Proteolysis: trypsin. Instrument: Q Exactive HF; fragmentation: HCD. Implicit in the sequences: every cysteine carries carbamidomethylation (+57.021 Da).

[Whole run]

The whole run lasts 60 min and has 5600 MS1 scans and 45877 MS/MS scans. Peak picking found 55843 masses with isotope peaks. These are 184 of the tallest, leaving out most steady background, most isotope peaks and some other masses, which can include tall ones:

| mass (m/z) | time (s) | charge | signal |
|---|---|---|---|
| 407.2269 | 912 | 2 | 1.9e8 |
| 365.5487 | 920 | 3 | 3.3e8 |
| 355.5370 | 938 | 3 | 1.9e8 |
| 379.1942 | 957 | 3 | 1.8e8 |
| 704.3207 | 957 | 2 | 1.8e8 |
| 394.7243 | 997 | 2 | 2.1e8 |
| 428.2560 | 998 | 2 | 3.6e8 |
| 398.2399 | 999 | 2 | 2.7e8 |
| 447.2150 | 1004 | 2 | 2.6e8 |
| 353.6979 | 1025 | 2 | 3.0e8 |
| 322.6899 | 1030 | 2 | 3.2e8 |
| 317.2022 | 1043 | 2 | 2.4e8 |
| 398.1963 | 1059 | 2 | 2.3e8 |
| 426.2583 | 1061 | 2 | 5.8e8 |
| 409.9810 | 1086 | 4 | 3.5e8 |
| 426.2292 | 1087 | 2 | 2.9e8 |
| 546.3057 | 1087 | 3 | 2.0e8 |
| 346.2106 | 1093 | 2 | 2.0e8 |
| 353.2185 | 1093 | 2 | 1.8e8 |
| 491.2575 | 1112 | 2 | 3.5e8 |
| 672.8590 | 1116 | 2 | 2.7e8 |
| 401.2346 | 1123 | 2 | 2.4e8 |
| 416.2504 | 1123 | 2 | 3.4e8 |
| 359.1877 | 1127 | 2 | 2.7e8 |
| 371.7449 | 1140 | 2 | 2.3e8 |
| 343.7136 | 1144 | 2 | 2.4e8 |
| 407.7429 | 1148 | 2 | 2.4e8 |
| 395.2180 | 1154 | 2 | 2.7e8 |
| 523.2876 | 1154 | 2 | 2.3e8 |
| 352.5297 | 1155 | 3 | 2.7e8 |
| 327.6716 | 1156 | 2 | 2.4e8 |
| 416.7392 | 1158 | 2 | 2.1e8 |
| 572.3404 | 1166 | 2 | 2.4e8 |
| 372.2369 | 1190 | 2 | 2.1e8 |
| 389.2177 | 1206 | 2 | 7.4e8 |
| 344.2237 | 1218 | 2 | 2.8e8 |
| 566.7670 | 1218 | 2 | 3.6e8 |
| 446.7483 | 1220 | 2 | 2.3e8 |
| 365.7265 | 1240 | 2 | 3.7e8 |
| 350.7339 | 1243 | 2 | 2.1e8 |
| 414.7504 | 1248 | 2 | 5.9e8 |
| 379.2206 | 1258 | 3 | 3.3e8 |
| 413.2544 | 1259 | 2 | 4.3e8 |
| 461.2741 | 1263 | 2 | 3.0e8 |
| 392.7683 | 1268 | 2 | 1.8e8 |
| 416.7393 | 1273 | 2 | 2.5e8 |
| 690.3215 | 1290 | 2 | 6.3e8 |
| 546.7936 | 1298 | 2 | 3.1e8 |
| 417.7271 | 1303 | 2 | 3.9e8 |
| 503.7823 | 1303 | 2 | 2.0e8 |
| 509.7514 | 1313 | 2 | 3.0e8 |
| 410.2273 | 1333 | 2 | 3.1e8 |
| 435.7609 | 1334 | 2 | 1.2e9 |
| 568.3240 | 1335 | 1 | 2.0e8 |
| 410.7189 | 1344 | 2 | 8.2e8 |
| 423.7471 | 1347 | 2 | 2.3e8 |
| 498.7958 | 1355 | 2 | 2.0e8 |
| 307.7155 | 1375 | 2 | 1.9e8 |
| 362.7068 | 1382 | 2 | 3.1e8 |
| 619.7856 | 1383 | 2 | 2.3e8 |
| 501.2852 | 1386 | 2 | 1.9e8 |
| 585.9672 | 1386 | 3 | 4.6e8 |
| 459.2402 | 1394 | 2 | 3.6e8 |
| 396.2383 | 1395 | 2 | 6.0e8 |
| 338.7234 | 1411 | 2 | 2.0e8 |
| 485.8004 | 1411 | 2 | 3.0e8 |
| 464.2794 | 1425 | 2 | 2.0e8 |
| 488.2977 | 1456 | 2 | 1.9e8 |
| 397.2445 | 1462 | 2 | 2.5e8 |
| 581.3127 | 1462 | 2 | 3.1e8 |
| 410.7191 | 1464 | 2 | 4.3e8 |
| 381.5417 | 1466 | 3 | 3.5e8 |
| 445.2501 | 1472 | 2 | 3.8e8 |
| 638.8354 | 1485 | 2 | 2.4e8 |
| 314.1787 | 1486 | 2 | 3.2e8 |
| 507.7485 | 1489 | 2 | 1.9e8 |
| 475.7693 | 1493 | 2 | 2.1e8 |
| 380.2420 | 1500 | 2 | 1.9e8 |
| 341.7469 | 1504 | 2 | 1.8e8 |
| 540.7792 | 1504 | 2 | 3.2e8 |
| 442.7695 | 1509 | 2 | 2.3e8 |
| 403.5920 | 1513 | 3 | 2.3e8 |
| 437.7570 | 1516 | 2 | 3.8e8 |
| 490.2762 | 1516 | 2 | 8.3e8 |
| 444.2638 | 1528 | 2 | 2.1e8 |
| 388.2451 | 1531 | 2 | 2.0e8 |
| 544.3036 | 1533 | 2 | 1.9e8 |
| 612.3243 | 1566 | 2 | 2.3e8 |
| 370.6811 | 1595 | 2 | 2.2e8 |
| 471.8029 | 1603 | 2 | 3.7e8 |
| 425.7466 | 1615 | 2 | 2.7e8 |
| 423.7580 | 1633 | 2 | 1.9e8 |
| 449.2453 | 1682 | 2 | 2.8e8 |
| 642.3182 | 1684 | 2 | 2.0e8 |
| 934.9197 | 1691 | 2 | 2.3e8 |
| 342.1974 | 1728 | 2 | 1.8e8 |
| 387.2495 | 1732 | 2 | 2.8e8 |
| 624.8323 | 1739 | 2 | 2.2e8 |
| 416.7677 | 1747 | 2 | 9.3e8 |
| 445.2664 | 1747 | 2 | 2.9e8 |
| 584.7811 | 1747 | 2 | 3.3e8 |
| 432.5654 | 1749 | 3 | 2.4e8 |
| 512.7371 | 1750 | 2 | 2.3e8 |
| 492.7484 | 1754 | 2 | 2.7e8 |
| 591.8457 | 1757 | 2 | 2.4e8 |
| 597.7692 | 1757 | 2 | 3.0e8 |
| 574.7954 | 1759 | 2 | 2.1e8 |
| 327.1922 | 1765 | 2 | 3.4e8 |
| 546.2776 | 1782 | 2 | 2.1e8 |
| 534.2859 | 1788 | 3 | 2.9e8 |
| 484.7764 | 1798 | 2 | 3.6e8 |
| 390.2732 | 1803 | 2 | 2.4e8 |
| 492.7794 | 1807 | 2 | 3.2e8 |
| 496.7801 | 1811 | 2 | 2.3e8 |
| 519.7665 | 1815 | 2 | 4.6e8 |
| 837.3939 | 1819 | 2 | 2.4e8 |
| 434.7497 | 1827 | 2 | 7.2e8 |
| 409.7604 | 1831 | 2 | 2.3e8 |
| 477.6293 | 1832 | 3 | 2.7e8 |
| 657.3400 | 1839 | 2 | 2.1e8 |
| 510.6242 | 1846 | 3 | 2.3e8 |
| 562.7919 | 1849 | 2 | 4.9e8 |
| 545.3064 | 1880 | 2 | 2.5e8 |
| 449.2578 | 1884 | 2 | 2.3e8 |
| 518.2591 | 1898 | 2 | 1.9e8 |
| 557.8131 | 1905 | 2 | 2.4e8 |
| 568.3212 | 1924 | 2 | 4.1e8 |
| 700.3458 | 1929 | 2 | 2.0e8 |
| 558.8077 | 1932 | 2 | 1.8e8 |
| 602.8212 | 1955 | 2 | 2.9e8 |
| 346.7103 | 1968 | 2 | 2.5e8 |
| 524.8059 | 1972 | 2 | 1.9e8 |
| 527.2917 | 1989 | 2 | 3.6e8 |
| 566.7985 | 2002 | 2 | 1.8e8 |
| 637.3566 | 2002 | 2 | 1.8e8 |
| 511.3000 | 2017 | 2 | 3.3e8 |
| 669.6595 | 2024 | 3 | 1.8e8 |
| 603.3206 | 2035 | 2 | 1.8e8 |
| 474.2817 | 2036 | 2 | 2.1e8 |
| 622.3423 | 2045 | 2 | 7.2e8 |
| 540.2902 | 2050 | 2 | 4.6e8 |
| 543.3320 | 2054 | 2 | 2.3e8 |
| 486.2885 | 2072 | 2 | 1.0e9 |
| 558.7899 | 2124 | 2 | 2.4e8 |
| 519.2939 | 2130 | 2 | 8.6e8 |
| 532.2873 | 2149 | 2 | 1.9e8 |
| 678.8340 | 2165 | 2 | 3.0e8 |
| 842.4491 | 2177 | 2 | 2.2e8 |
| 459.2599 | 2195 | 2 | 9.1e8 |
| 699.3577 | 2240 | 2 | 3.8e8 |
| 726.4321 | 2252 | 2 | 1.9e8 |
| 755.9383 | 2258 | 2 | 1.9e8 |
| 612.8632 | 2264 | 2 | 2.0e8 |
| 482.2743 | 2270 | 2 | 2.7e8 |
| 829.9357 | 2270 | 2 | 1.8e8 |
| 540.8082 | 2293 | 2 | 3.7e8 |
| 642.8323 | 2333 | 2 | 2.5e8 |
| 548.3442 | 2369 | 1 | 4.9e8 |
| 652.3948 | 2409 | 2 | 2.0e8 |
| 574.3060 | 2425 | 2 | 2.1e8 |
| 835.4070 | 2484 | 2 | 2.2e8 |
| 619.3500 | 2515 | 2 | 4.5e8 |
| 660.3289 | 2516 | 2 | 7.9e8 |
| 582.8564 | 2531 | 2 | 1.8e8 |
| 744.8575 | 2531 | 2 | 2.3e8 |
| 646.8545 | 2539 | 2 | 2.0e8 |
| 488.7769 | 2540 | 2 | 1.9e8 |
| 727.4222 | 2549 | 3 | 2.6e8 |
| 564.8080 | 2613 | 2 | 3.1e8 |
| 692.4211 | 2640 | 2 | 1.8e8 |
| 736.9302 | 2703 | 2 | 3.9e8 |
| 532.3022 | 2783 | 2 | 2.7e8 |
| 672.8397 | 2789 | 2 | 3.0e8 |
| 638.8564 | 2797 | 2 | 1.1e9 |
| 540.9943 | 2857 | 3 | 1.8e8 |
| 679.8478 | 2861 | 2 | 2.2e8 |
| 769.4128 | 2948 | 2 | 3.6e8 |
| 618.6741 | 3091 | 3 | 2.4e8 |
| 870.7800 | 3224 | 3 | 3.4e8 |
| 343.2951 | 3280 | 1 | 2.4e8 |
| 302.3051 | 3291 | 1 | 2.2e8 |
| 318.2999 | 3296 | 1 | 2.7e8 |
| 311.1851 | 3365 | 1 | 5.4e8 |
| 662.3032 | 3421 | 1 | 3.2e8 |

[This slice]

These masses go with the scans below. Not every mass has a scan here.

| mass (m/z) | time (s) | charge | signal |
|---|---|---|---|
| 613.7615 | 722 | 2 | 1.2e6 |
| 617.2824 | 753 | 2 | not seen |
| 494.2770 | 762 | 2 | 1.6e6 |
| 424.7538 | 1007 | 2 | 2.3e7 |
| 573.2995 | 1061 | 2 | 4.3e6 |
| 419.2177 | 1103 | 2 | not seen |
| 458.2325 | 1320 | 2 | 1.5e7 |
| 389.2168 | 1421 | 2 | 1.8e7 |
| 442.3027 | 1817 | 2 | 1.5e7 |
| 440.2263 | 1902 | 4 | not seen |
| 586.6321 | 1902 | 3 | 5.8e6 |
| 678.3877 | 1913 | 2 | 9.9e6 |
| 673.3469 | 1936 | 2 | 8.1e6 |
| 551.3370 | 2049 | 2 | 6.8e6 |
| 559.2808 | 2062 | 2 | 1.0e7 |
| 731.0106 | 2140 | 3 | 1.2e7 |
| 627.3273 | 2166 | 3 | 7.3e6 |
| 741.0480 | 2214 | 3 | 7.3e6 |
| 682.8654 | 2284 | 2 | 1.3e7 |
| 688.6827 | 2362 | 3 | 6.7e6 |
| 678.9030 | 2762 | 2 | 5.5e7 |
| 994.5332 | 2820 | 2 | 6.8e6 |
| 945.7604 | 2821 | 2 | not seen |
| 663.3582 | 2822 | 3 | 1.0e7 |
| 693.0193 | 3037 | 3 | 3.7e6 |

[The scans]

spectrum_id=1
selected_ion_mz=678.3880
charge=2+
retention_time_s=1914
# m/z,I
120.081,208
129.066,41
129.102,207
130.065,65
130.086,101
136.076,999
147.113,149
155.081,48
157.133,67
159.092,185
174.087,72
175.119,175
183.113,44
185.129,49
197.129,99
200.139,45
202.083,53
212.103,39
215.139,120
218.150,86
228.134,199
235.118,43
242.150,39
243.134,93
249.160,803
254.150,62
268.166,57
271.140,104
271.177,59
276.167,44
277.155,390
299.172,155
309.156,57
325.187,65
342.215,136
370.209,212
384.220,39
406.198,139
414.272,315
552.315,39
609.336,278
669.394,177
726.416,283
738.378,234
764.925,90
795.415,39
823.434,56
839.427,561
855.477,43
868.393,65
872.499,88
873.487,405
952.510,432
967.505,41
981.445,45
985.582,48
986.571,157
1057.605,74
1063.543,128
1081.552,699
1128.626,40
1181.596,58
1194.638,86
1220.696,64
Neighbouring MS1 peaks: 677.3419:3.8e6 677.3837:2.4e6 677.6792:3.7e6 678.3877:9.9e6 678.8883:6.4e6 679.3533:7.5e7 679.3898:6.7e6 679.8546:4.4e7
Peaks accounted for: 147.113 (y1), 218.150 (y2), 414.272 (y4), 669.394 (y7), 726.416 (y8), 873.487 (y9), 986.571 (y10), 1057.605 (y11), 129.066 (b2), 228.134 (b3), 299.172 (b4), 370.209 (b5), 129.102 (y1-H2O), 130.086 (y1-NH3), 855.477 (y9-H2O), 200.139 (a3), 271.177 (a4), 342.215 (a5), 212.103 (int GPG), 242.150 (int VAA), 268.166 (int PVA), 120.081 (imm. F)
Leading candidate: AGVAAIFGPGTPVAK - confident, 99%

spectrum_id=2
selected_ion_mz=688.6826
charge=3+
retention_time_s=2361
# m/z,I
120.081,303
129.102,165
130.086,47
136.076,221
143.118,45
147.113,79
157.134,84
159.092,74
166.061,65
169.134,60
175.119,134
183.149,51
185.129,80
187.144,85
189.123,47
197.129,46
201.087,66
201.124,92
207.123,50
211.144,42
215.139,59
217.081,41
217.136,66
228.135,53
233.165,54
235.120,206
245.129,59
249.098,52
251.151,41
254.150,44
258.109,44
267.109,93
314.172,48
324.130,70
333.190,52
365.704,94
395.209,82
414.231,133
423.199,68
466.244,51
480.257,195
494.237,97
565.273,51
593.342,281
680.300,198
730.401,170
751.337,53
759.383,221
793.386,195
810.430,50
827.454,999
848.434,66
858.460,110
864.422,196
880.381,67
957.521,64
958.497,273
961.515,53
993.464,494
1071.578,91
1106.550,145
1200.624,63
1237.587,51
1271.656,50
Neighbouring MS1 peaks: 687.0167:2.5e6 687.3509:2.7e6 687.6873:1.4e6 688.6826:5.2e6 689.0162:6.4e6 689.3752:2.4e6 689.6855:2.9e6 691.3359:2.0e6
Peaks accounted for: 147.113 (y1), 1071.578 (y9), 1200.624 (y10), 864.422 (b7), 993.464 (b8), 129.102 (y1-H2O), 130.086 (y1-NH3), 423.199 (b4-NH3), 1237.587 (b10-H2O), 136.076 (imm. Y)
Leading candidate: RPEGMHREVYALLYSDK - tentative, 60%

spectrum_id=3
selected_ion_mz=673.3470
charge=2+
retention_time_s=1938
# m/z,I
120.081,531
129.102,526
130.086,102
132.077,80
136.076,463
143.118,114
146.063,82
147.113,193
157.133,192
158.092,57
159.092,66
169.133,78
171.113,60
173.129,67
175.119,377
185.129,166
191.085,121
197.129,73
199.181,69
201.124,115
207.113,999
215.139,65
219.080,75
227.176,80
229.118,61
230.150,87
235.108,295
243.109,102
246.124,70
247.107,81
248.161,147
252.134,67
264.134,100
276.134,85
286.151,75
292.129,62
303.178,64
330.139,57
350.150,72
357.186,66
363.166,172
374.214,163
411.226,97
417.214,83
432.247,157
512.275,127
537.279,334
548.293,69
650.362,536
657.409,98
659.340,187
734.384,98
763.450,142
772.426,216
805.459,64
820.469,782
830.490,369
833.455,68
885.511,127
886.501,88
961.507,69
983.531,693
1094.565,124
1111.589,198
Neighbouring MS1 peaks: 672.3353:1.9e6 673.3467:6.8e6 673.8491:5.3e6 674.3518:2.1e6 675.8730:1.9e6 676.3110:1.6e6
Peaks accounted for: 175.119 (y1), 303.178 (y2), 374.214 (y3), 537.279 (y4), 650.362 (y5), 763.450 (y6), 820.469 (y7), 983.531 (y8), 1111.589 (y9), 235.108 (b2), 363.166 (b3), 158.092 (y1-NH3), 286.151 (y2-NH3), 357.186 (y3-NH3), 1094.565 (y9-NH3), 207.113 (a2), 143.118 (int GI-CO), 171.113 (int GI), 199.181 (int IL-CO), 227.176 (int IL), 264.134 (int QY-CO), 276.134 (int FQ), 292.129 (int QY), 120.081 (imm. F), 136.076 (imm. Y)
Leading candidate: SFQYGILYAQR - confident, 99%

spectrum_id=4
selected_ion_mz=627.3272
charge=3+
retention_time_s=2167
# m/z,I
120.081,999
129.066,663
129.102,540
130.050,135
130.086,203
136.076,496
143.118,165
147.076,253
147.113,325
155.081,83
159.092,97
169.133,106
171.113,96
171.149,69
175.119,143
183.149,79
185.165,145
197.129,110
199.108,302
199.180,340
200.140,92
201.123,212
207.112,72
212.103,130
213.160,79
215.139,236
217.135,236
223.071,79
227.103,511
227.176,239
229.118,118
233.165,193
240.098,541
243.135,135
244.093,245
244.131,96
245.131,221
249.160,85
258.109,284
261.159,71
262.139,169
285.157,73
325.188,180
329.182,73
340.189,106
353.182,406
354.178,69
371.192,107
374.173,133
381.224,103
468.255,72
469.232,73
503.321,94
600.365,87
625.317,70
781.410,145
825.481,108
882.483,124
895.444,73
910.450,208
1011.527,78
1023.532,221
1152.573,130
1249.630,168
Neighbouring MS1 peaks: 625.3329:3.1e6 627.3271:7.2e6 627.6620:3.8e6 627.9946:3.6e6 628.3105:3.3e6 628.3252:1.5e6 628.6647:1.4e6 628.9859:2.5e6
Peaks accounted for: nothing assigned
Leading candidate: not identified

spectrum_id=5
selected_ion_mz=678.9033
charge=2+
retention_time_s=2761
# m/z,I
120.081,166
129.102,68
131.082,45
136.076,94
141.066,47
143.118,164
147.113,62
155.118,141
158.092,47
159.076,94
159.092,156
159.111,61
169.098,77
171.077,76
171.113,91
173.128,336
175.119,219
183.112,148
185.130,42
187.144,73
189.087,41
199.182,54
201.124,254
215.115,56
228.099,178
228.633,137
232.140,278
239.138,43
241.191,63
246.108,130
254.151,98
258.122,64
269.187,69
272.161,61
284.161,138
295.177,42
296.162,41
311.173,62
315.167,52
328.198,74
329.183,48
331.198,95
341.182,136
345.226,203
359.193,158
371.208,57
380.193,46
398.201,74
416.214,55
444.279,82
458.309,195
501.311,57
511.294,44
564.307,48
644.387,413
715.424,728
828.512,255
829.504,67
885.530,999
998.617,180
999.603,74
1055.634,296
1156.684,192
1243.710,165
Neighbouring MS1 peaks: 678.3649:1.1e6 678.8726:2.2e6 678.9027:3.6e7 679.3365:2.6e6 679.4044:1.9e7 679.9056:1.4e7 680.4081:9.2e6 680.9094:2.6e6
Peaks accounted for: 175.119 (y1), 232.140 (y2), 345.226 (y3), 458.309 (y4), 644.387 (y5), 715.424 (y6), 828.512 (y7), 885.530 (y8), 998.617 (y9), 1055.634 (y10), 1156.684 (y11), 1243.710 (y12), 201.124 (b2), 359.193 (b4), 158.092 (y1-NH3), 215.115 (y2-NH3), 328.198 (y3-NH3), 183.112 (b2-H2O), 284.161 (b3-H2O), 341.182 (b4-H2O), 511.294 (b6-H2O), 173.128 (a2), 331.198 (a4), 131.082 (int TG-CO), 141.066 (int TG-H2O), 143.118 (int GL-CO), 159.076 (int TG), 171.077 (int ST-H2O), 171.113 (int GL), 185.130 (int IA), 189.087 (int ST), 228.099 (int STG-H2O), 246.108 (int STG), 254.151 (int TGL-H2O), 258.122 (int AW), 272.161 (int TGL), 329.183 (int TGLG), 371.208 (int IAW), 159.092 (imm. W)
Leading candidate: ISTGLGIAWILGR - confident, 99%

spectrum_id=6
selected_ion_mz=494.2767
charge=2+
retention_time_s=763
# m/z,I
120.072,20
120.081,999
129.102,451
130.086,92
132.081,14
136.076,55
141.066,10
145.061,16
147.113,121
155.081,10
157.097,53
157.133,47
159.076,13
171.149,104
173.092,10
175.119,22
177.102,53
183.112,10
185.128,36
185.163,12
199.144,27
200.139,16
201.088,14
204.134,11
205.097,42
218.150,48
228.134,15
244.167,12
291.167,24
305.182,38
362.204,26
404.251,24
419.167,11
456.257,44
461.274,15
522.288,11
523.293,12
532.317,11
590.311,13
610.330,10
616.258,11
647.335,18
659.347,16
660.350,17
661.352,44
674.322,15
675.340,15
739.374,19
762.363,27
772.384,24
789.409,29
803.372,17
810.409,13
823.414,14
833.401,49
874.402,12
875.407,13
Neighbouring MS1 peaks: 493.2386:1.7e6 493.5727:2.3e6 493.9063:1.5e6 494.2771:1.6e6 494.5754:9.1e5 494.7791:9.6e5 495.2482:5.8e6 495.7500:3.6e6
Peaks accounted for: 147.113 (y1), 204.134 (y2), 291.167 (y3), 362.204 (y4), 461.274 (y5), 590.311 (y6), 661.352 (y7), 789.409 (y8), 199.144 (b2), 129.102 (y1-H2O), 130.086 (y1-NH3), 772.384 (y8-NH3), 171.149 (a2)
Leading candidate: VVQAEVASGK - confident, 99%
Apparently also in the isolation window: GVADDTNVAK, charge 2, m/z 495.25; its peaks: 157.097 (b2), 218.150 (y2), 228.134 (b3), 647.335 (y6), 762.363 (y7), 833.401 (y8)

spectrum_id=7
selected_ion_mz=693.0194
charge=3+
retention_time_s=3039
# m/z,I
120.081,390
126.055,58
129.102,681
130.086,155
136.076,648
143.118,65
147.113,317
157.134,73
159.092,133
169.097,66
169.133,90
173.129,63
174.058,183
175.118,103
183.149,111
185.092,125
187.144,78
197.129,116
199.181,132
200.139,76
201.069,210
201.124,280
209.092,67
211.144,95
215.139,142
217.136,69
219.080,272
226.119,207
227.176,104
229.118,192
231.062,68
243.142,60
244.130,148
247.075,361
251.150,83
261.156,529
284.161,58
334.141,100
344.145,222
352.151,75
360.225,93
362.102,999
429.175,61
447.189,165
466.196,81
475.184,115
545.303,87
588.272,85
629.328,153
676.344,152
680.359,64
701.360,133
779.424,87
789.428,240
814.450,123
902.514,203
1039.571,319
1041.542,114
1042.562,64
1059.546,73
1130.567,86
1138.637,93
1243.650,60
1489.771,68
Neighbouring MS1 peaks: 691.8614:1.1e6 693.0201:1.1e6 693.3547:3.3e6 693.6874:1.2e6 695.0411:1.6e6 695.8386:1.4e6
Peaks accounted for: 147.113 (y1), 261.156 (y2), 360.225 (y3), 545.303 (y5), 676.344 (y6), 789.428 (y7), 902.514 (y8), 1039.571 (y9), 1138.637 (y10), 1489.771 (y13), 247.075 (b2), 362.102 (b3), 475.184 (b4), 588.272 (b5), 701.360 (b12++), 129.102 (y1-H2O), 130.086 (y1-NH3), 244.130 (y2-NH3), 219.080 (a2), 447.189 (a4), 187.144 (int LT-CO), 197.129 (int LT-H2O), 199.181 (int LL-CO), 201.124 (int DL-CO), 215.139 (int LT), 227.176 (int LL), 229.118 (int DL), 231.062 (int DD), 251.150 (int HL), 334.141 (int TSY-H2O), 344.145 (int DDL), 352.151 (int TSY), 136.076 (imm. Y)
Leading candidate: MDDLLTSYVHLLMNAVNK - confident, 99%

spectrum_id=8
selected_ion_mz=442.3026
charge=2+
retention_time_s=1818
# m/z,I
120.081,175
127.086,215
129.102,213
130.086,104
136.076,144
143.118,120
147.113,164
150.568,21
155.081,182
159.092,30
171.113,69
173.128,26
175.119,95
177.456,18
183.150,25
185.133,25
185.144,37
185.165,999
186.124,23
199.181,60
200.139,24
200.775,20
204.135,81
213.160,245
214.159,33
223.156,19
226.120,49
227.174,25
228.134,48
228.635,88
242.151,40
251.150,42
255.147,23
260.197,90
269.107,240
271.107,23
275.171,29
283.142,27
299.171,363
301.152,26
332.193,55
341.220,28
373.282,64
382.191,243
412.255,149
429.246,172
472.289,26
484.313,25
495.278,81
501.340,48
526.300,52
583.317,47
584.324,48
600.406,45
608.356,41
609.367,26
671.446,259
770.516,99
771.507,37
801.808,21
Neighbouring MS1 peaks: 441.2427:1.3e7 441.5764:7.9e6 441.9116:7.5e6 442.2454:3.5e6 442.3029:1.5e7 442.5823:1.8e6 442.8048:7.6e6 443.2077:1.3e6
Peaks accounted for: 147.113 (y1), 260.197 (y2), 373.282 (y3), 501.340 (y4), 600.406 (y5), 671.446 (y6), 770.516 (y7), 213.160 (b2), 129.102 (y1-H2O), 130.086 (y1-NH3), 484.313 (y4-NH3), 185.165 (a2), 299.171 (int AVQ), 341.220 (int VQL), 412.255 (int AVQL)
Leading candidate: IVAVQLLK - confident, 98%
Apparently also in the isolation window: MHILLMGPPGAGK, charge 3, m/z 441.24; its peaks: 204.135 (y2), 269.107 (b2), 275.171 (y3), 332.193 (y4), 382.191 (b3), 429.246 (y5), 495.278 (b4), 526.300 (y6), 583.317 (y7), 608.356 (b5)

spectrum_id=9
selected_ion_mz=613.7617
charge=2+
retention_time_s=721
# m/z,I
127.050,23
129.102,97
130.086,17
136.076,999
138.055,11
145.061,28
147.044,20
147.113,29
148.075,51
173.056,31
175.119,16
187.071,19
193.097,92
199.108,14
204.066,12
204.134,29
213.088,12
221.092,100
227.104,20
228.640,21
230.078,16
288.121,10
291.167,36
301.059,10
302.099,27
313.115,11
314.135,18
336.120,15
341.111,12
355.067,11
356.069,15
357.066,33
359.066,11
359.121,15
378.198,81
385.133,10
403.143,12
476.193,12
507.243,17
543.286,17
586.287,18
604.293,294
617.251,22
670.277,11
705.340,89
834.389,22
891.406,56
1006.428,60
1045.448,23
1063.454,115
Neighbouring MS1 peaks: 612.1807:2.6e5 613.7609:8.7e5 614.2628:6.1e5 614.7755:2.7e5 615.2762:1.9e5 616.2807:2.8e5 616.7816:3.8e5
Peaks accounted for: 147.113 (y1), 204.134 (y2), 291.167 (y3), 378.198 (y4), 507.243 (y5), 604.293 (y6), 705.340 (y7), 834.389 (y8), 891.406 (y9), 1006.428 (y10), 1063.454 (y11), 221.092 (b2), 336.120 (b3), 129.102 (y1-H2O), 130.086 (y1-NH3), 586.287 (y6-H2O), 1045.448 (y11-H2O), 193.097 (a2), 127.050 (int SG-H2O), 145.061 (int SG), 173.056 (int GN[Deamidated]), 187.071 (int GE), 199.108 (int TP), 227.104 (int PE), 230.078 (int GN[Deamidated]G), 288.121 (int GET), 302.099 (int N[Deamidated]GE), 314.135 (int PES), 359.121 (int GN[Deamidated]GE), 403.143 (int N[Deamidated]GET), 136.076 (imm. Y)
Leading candidate: YGN[Deamidated]GETPESSGK - confident, 99%

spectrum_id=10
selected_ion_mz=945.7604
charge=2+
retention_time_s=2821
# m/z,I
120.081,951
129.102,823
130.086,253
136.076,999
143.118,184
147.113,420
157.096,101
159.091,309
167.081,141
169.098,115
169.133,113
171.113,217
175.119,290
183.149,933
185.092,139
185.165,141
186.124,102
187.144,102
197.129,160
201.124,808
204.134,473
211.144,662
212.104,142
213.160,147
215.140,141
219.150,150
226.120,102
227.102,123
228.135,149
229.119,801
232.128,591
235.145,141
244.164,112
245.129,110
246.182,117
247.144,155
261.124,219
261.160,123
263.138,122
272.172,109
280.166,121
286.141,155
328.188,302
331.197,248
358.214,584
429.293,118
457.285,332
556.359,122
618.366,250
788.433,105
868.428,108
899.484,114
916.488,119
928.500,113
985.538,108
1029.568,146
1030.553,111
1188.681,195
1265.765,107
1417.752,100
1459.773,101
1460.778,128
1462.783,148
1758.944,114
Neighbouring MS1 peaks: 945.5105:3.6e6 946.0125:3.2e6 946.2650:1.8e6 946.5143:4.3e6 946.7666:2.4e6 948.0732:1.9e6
Peaks accounted for: nothing assigned
Leading candidate: unknown

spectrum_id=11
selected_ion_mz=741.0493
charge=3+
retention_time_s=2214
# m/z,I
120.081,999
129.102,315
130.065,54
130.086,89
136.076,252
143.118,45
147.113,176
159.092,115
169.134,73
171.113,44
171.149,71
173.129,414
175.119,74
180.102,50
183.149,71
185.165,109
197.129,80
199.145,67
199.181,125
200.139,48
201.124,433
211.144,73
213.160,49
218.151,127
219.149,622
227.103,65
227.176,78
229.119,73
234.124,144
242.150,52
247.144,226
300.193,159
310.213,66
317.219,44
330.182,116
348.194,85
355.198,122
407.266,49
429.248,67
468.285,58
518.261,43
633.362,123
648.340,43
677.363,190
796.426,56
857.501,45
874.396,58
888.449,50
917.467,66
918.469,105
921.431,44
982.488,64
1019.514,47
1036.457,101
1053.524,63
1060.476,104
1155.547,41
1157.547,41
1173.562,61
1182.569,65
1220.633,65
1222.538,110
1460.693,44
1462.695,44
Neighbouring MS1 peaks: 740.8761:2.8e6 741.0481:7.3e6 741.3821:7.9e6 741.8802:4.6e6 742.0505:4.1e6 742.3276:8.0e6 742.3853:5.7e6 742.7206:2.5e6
Peaks accounted for: 147.113 (y1), 218.151 (y2), 317.219 (y3), 648.340 (y6), 247.144 (b2), 348.194 (b3), 129.102 (y1-H2O), 130.086 (y1-NH3), 200.139 (y2-H2O), 201.124 (y2-NH3), 300.193 (y3-NH3), 330.182 (b3-H2O), 429.248 (b4-H2O), 219.149 (a2), 143.118 (int VA-CO), 171.113 (int VA), 171.149 (int VV-CO), 199.145 (int VV), 229.119 (int EV), 120.081 (imm. F), 136.076 (imm. Y)
Leading candidate: FVTVVVNPAHYDEVAEMVAK picked at isotope +3 - fairly confident, 90%

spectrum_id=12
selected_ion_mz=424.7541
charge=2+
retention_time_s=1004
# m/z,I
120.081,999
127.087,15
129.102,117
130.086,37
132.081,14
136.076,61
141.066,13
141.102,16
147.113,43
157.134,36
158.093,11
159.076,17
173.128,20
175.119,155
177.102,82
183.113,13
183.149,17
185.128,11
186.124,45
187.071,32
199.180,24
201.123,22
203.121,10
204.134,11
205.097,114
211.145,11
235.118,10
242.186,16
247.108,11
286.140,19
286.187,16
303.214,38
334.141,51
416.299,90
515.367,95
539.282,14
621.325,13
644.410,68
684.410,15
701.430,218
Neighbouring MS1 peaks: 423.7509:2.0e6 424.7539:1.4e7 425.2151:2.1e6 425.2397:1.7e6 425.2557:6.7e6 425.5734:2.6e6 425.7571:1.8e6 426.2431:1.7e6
Peaks accounted for: 175.119 (y1), 303.214 (y2), 416.299 (y3), 515.367 (y4), 644.410 (y5), 701.430 (y6), 205.097 (b2), 334.141 (b3), 158.093 (y1-NH3), 286.187 (y2-NH3), 684.410 (y6-NH3), 177.102 (a2), 159.076 (int GE-CO), 187.071 (int GE), 242.186 (int LK), 286.140 (int GEV), 120.081 (imm. F)
Leading candidate: FGEVLKR - confident, 99%

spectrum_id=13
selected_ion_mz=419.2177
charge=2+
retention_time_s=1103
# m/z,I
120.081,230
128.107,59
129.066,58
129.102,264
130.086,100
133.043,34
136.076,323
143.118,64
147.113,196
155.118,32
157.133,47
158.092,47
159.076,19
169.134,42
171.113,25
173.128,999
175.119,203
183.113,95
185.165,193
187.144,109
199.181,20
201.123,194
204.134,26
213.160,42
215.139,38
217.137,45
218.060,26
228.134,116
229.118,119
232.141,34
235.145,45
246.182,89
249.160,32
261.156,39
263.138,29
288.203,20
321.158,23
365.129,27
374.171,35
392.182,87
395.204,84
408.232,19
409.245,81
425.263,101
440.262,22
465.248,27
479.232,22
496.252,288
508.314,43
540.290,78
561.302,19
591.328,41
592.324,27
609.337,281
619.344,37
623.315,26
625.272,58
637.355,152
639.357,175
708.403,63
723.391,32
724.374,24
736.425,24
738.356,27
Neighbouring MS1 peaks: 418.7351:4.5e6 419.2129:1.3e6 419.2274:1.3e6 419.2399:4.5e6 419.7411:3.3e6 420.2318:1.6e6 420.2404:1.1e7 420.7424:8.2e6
Peaks accounted for: 147.113 (y1), 261.156 (y2), 408.232 (y3), 465.248 (y4), 625.272 (y5), 738.356 (y6), 213.160 (b2), 129.102 (y1-H2O), 130.086 (y1-NH3), 185.165 (a2), 120.081 (imm. F), 133.043 (imm. C(cam))
Leading candidate: VLCGFNK - fairly confident, 90%

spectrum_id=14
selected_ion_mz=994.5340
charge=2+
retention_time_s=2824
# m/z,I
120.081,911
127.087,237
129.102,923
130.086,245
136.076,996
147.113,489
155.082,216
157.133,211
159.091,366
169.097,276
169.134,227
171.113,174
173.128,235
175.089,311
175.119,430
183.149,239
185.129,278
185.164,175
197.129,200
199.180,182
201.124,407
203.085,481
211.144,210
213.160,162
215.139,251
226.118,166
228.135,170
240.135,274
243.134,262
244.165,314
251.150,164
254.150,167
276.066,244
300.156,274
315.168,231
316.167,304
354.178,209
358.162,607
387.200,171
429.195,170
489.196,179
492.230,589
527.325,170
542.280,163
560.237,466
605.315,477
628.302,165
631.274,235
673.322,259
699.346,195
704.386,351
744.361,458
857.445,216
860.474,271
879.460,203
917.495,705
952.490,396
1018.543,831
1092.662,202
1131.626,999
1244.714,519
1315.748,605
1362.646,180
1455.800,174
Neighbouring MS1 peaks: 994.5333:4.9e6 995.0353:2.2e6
Peaks accounted for: 147.113 (y1), 492.230 (y4), 605.315 (y5), 704.386 (y6), 1131.626 (y11), 1244.714 (y12), 1315.748 (y13), 203.085 (b2), 316.167 (b3), 560.237 (b5), 673.322 (b6), 744.361 (b7), 857.445 (b8), 129.102 (y1-H2O), 130.086 (y1-NH3), 175.089 (a2), 228.135 (int GGI), 300.156 (int DIA), 315.168 (int VTGG), 358.162 (int LED), 429.195 (int EDIA)
Leading candidate: AMLEDIALVTGGIVISEEK - tentative, 40% / AMLEDIAVLTGGIVISEEK - doubtful, 35%
The order of two neighbouring residues is in doubt.

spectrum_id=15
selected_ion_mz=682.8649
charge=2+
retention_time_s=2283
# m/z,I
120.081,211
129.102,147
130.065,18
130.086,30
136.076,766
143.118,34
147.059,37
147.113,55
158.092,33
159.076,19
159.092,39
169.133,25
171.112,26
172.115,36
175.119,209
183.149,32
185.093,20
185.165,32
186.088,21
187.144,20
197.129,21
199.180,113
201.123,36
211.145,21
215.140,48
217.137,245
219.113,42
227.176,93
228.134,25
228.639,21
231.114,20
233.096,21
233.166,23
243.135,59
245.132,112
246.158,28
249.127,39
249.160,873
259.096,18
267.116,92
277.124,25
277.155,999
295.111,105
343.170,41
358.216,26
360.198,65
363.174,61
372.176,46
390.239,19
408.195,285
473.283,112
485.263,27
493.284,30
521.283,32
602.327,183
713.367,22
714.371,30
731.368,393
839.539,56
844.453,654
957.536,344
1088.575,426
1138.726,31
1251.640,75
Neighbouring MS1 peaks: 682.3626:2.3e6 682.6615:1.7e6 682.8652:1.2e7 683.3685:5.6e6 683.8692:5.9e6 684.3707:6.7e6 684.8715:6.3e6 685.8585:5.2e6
Peaks accounted for: 175.119 (y1), 246.158 (y2), 360.198 (y3), 473.283 (y4), 602.327 (y5), 731.368 (y6), 844.453 (y7), 957.536 (y8), 1088.575 (y9), 1251.640 (y10), 277.155 (b2), 408.195 (b3), 521.283 (b4), 158.092 (y1-NH3), 343.170 (y3-NH3), 249.160 (a2), 493.284 (a4), 186.088 (int NA), 199.180 (int II-CO), 215.140 (int IE-CO), 217.137 (int MI-CO), 227.176 (int II), 228.134 (int IN), 243.135 (int IE), 245.132 (int MI), 267.116 (int YM-CO), 295.111 (int YM), 358.216 (int MII), 372.176 (int IEE), 485.263 (int IIEE), 136.076 (imm. Y)
Leading candidate: IYMIIEEINAR - confident, 99%

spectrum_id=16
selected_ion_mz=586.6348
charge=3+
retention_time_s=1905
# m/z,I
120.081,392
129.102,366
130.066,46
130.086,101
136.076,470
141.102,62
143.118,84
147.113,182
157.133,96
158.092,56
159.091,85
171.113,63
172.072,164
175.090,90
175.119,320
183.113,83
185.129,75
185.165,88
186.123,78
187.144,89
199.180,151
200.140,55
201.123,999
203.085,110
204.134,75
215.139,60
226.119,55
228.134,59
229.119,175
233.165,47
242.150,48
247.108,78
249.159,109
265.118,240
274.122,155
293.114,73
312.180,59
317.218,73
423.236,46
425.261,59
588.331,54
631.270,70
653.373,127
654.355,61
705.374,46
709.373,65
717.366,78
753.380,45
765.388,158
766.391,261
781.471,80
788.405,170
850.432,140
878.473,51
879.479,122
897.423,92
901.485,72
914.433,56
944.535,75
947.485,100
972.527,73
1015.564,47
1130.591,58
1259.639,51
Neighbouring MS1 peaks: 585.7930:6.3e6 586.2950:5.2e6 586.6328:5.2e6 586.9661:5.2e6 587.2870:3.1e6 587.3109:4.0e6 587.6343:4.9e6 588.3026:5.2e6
Peaks accounted for: 175.119 (y1), 312.180 (y2), 425.261 (y3), 653.373 (y5), 781.471 (y6), 944.535 (y7), 1015.564 (y8), 1130.591 (y9), 1259.639 (y10), 765.388 (y13++), 229.119 (b2), 158.092 (y1-NH3), 201.123 (a2), 136.076 (imm. Y)
Leading candidate: DLGNVEDAYKEVLHR - confident, 99%

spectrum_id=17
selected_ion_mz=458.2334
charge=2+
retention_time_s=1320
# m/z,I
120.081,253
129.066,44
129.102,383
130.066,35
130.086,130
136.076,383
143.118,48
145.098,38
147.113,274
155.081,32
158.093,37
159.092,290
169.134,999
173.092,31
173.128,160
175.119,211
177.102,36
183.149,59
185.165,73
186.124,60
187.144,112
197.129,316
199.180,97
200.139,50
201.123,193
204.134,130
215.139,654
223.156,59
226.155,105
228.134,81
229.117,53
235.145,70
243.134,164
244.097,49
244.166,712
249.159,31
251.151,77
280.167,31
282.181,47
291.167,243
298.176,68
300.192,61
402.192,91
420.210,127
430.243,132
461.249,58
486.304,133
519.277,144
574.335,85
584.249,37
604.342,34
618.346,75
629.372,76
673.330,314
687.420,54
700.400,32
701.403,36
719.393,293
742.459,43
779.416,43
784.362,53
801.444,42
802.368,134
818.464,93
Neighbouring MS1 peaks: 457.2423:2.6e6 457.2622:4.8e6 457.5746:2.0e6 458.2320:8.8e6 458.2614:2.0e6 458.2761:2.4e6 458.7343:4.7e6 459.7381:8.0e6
Peaks accounted for: 147.113 (y1), 244.166 (y2), 430.243 (y3), 673.330 (y6), 802.368 (y7), 243.134 (b2), 129.102 (y1-H2O), 130.086 (y1-NH3), 226.155 (y2-H2O), 784.362 (y7-H2O), 215.139 (a2), 159.092 (imm. W)
Leading candidate: LEGADWPK - confident, 99%

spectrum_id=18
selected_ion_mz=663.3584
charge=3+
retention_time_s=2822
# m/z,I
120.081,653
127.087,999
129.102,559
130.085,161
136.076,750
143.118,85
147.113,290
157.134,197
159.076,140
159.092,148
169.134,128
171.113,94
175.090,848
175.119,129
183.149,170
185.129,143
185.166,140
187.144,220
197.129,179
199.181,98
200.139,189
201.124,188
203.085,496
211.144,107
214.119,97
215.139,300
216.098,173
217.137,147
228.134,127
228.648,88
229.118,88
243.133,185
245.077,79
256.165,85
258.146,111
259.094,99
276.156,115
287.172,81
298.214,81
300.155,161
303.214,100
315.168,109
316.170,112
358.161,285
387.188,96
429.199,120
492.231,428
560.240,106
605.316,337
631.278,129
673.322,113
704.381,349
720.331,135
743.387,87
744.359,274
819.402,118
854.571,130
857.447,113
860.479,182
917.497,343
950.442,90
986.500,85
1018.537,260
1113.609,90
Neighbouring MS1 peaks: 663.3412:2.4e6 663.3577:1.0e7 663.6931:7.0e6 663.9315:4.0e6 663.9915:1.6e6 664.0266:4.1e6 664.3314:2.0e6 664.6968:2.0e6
Peaks accounted for: 147.113 (y1), 276.156 (y2), 492.231 (y4), 605.316 (y5), 704.381 (y6), 203.085 (b2), 316.170 (b3), 560.240 (b5), 673.322 (b6), 744.359 (b7), 129.102 (y1-H2O), 130.085 (y1-NH3), 258.146 (y2-H2O), 387.188 (y3-H2O), 175.090 (a2), 216.098 (int TGG), 228.134 (int GGI), 300.155 (int DIA), 358.161 (int LED), 429.199 (int EDIA)
Leading candidate: AMLEDIAVLTGGIVISEEK - confident, 98%

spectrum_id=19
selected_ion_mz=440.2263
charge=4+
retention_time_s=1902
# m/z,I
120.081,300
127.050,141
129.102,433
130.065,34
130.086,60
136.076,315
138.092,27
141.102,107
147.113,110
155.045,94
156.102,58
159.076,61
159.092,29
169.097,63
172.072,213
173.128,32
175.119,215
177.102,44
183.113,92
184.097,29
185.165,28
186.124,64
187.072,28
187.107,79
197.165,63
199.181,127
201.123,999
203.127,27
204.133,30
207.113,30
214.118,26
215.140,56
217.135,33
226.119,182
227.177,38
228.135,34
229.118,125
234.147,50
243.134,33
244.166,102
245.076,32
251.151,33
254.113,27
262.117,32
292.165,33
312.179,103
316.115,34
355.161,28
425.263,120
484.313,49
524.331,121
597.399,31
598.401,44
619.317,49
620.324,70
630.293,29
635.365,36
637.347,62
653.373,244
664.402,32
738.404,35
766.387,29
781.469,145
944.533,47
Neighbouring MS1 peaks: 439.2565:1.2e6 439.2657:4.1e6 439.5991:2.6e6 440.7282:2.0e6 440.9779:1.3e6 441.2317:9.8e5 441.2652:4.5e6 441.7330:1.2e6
Same neutral mass as scan 16, in a different charge state and at about the same time. The peaks in common include that scan's b2, y1, y2, y3, y5, y6 and y7.
Peaks accounted for: 175.119 (y1), 312.179 (y2), 425.263 (y3), 524.331 (y4), 653.373 (y5), 781.469 (y6), 944.533 (y7), 229.118 (b2), 635.365 (y5-H2O), 201.123 (a2), 159.076 (int DA-CO), 172.072 (int GN), 186.124 (int NV-CO), 187.072 (int DA), 214.118 (int NV), 245.076 (int ED), 251.151 (int LH), 292.165 (int YK), 316.115 (int EDA), 136.076 (imm. Y)
Leading candidate: DLGNVEDAYKEVLHR - confident, 99%

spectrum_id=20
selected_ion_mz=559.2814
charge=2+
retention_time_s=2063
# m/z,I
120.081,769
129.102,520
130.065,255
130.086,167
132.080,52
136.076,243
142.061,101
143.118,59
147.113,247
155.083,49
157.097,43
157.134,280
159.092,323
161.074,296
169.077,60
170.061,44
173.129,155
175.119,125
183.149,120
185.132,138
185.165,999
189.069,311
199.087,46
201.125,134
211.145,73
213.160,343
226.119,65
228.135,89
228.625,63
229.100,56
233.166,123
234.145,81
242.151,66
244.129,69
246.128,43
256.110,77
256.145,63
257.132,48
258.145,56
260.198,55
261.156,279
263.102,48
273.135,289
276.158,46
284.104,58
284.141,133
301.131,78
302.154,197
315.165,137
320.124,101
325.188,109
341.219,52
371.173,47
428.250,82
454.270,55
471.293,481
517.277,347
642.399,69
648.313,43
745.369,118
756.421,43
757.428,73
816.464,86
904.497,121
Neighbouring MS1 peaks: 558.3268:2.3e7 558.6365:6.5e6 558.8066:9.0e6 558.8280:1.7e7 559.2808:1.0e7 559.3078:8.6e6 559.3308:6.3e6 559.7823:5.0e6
Peaks accounted for: 147.113 (y1), 234.145 (y2), 517.277 (y4), 648.313 (y5), 745.369 (y6), 302.154 (b3), 129.102 (y1-H2O), 130.086 (y1-NH3), 284.141 (b3-H2O), 143.118 (a2), 159.092 (imm. W)
Leading candidate: GLMAPMPWSK - confident, 98%

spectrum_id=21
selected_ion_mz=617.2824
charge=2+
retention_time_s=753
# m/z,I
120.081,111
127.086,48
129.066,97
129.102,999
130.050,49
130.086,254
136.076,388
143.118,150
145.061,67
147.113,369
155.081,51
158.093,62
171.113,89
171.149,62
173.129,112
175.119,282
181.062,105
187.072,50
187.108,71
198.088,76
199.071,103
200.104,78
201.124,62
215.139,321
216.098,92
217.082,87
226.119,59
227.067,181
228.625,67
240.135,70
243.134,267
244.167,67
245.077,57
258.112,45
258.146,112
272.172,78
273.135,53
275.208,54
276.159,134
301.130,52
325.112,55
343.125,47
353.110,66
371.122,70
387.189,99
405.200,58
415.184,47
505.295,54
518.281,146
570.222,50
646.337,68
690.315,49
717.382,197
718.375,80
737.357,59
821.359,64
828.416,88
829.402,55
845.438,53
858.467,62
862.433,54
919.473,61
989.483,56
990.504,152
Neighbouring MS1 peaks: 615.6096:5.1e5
Peaks accounted for: 147.113 (y1), 276.159 (y2), 405.200 (y3), 518.281 (y4), 646.337 (y5), 717.382 (y6), 845.438 (y7), 989.483 (y9), 245.077 (b2), 129.102 (y1-H2O), 130.086 (y1-NH3), 258.146 (y2-H2O), 387.189 (y3-H2O), 828.416 (y7-NH3), 227.067 (b2-H2O), 371.122 (b4-H2O), 570.222 (b6-H2O), 217.082 (a2)
Leading candidate: EDGSQAQLEEK - confident, 99%

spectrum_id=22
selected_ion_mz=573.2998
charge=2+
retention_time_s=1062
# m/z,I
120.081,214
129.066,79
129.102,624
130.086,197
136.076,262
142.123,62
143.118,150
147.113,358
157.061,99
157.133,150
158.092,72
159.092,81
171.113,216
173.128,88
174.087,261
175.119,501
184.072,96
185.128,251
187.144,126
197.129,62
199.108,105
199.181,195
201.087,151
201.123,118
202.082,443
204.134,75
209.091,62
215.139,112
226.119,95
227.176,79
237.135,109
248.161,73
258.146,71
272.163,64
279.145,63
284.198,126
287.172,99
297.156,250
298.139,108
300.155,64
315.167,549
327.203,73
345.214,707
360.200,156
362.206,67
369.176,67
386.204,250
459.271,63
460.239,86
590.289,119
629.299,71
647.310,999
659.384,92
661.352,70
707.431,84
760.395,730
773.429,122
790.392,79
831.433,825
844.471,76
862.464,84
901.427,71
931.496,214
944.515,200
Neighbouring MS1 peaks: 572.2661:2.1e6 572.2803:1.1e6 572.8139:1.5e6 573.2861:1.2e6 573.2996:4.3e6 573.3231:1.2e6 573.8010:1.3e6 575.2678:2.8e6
Peaks accounted for: 175.119 (y1), 360.200 (y3), 590.289 (y5), 647.310 (y6), 760.395 (y7), 831.433 (y8), 944.515 (y9), 202.082 (b2), 315.167 (b3), 386.204 (b4), 158.092 (y1-NH3), 629.299 (y6-H2O), 184.072 (b2-H2O), 297.156 (b3-H2O), 298.139 (b3-NH3), 369.176 (b4-NH3), 174.087 (a2), 287.172 (a3), 143.118 (int IG-CO), 157.133 (int LA-CO), 171.113 (int IG), 173.128 (int SL-CO), 185.128 (int LA), 201.123 (int SL), 272.163 (int SLA)
Leading candidate: NSLAIGTEGQR - confident, 99%

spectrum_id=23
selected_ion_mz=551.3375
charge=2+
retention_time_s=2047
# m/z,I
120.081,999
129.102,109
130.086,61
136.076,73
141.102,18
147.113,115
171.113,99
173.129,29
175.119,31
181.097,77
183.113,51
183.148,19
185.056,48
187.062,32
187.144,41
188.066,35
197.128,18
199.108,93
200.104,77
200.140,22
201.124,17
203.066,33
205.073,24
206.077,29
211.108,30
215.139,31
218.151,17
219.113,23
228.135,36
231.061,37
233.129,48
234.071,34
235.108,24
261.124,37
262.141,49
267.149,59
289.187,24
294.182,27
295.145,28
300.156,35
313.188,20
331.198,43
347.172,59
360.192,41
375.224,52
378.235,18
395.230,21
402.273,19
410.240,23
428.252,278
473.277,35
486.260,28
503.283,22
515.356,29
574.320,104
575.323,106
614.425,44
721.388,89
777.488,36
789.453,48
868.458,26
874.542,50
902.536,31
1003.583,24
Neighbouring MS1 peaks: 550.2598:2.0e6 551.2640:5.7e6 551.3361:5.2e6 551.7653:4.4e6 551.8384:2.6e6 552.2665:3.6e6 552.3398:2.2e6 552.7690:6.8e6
Peaks accounted for: 147.113 (y1), 218.151 (y2), 289.187 (y3), 402.273 (y4), 515.356 (y5), 614.425 (y6), 777.488 (y7), 874.542 (y8), 228.135 (b2), 129.102 (y1-H2O), 130.086 (y1-NH3), 201.124 (y2-NH3), 211.108 (b2-NH3), 200.140 (a2), 136.076 (imm. Y)
Leading candidate: LNPYVLIAAK - fairly confident, 90%
Apparently also in the isolation window: DDFFAQLDK, charge 2, m/z 549.76; its peaks: 231.061 (b2), 262.141 (y2), 375.224 (y3), 503.283 (y4), 574.320 (y5), 721.388 (y6), 868.458 (y7)

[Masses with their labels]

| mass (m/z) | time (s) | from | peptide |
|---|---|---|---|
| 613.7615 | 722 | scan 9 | YGN[Deamidated]GETPESSGK |
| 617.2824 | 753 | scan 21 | EDGSQAQLEEK |
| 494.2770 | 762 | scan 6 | VVQAEVASGK |
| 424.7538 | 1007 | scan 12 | FGEVLKR |
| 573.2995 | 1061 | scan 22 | NSLAIGTEGQR |
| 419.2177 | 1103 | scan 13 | VLCGFNK |
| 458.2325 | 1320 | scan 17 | LEGADWPK |
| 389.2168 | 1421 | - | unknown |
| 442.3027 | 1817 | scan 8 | IVAVQLLK |
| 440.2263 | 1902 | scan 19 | DLGNVEDAYKEVLHR |
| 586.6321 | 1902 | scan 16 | DLGNVEDAYKEVLHR |
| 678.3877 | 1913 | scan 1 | AGVAAIFGPGTPVAK |
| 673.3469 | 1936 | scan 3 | SFQYGILYAQR |
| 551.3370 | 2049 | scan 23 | LNPYVLIAAK |
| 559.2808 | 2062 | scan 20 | GLMAPMPWSK |
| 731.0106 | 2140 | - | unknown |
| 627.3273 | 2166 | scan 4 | unknown |
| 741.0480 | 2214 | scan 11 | FVTVVVNPAHYDEVAEMVAK picked at isotope +3 |
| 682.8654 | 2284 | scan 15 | IYMIIEEINAR |
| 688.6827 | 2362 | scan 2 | RPEGMHREVYALLYSDK (uncertain) |
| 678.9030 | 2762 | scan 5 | ISTGLGIAWILGR |
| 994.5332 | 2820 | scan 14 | AMLEDIALVTGGIVISEEK (only a guess) |
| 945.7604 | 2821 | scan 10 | unknown |
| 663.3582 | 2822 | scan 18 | AMLEDIAVLTGGIVISEEK |
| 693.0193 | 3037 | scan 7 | MDDLLTSYVHLLMNAVNK |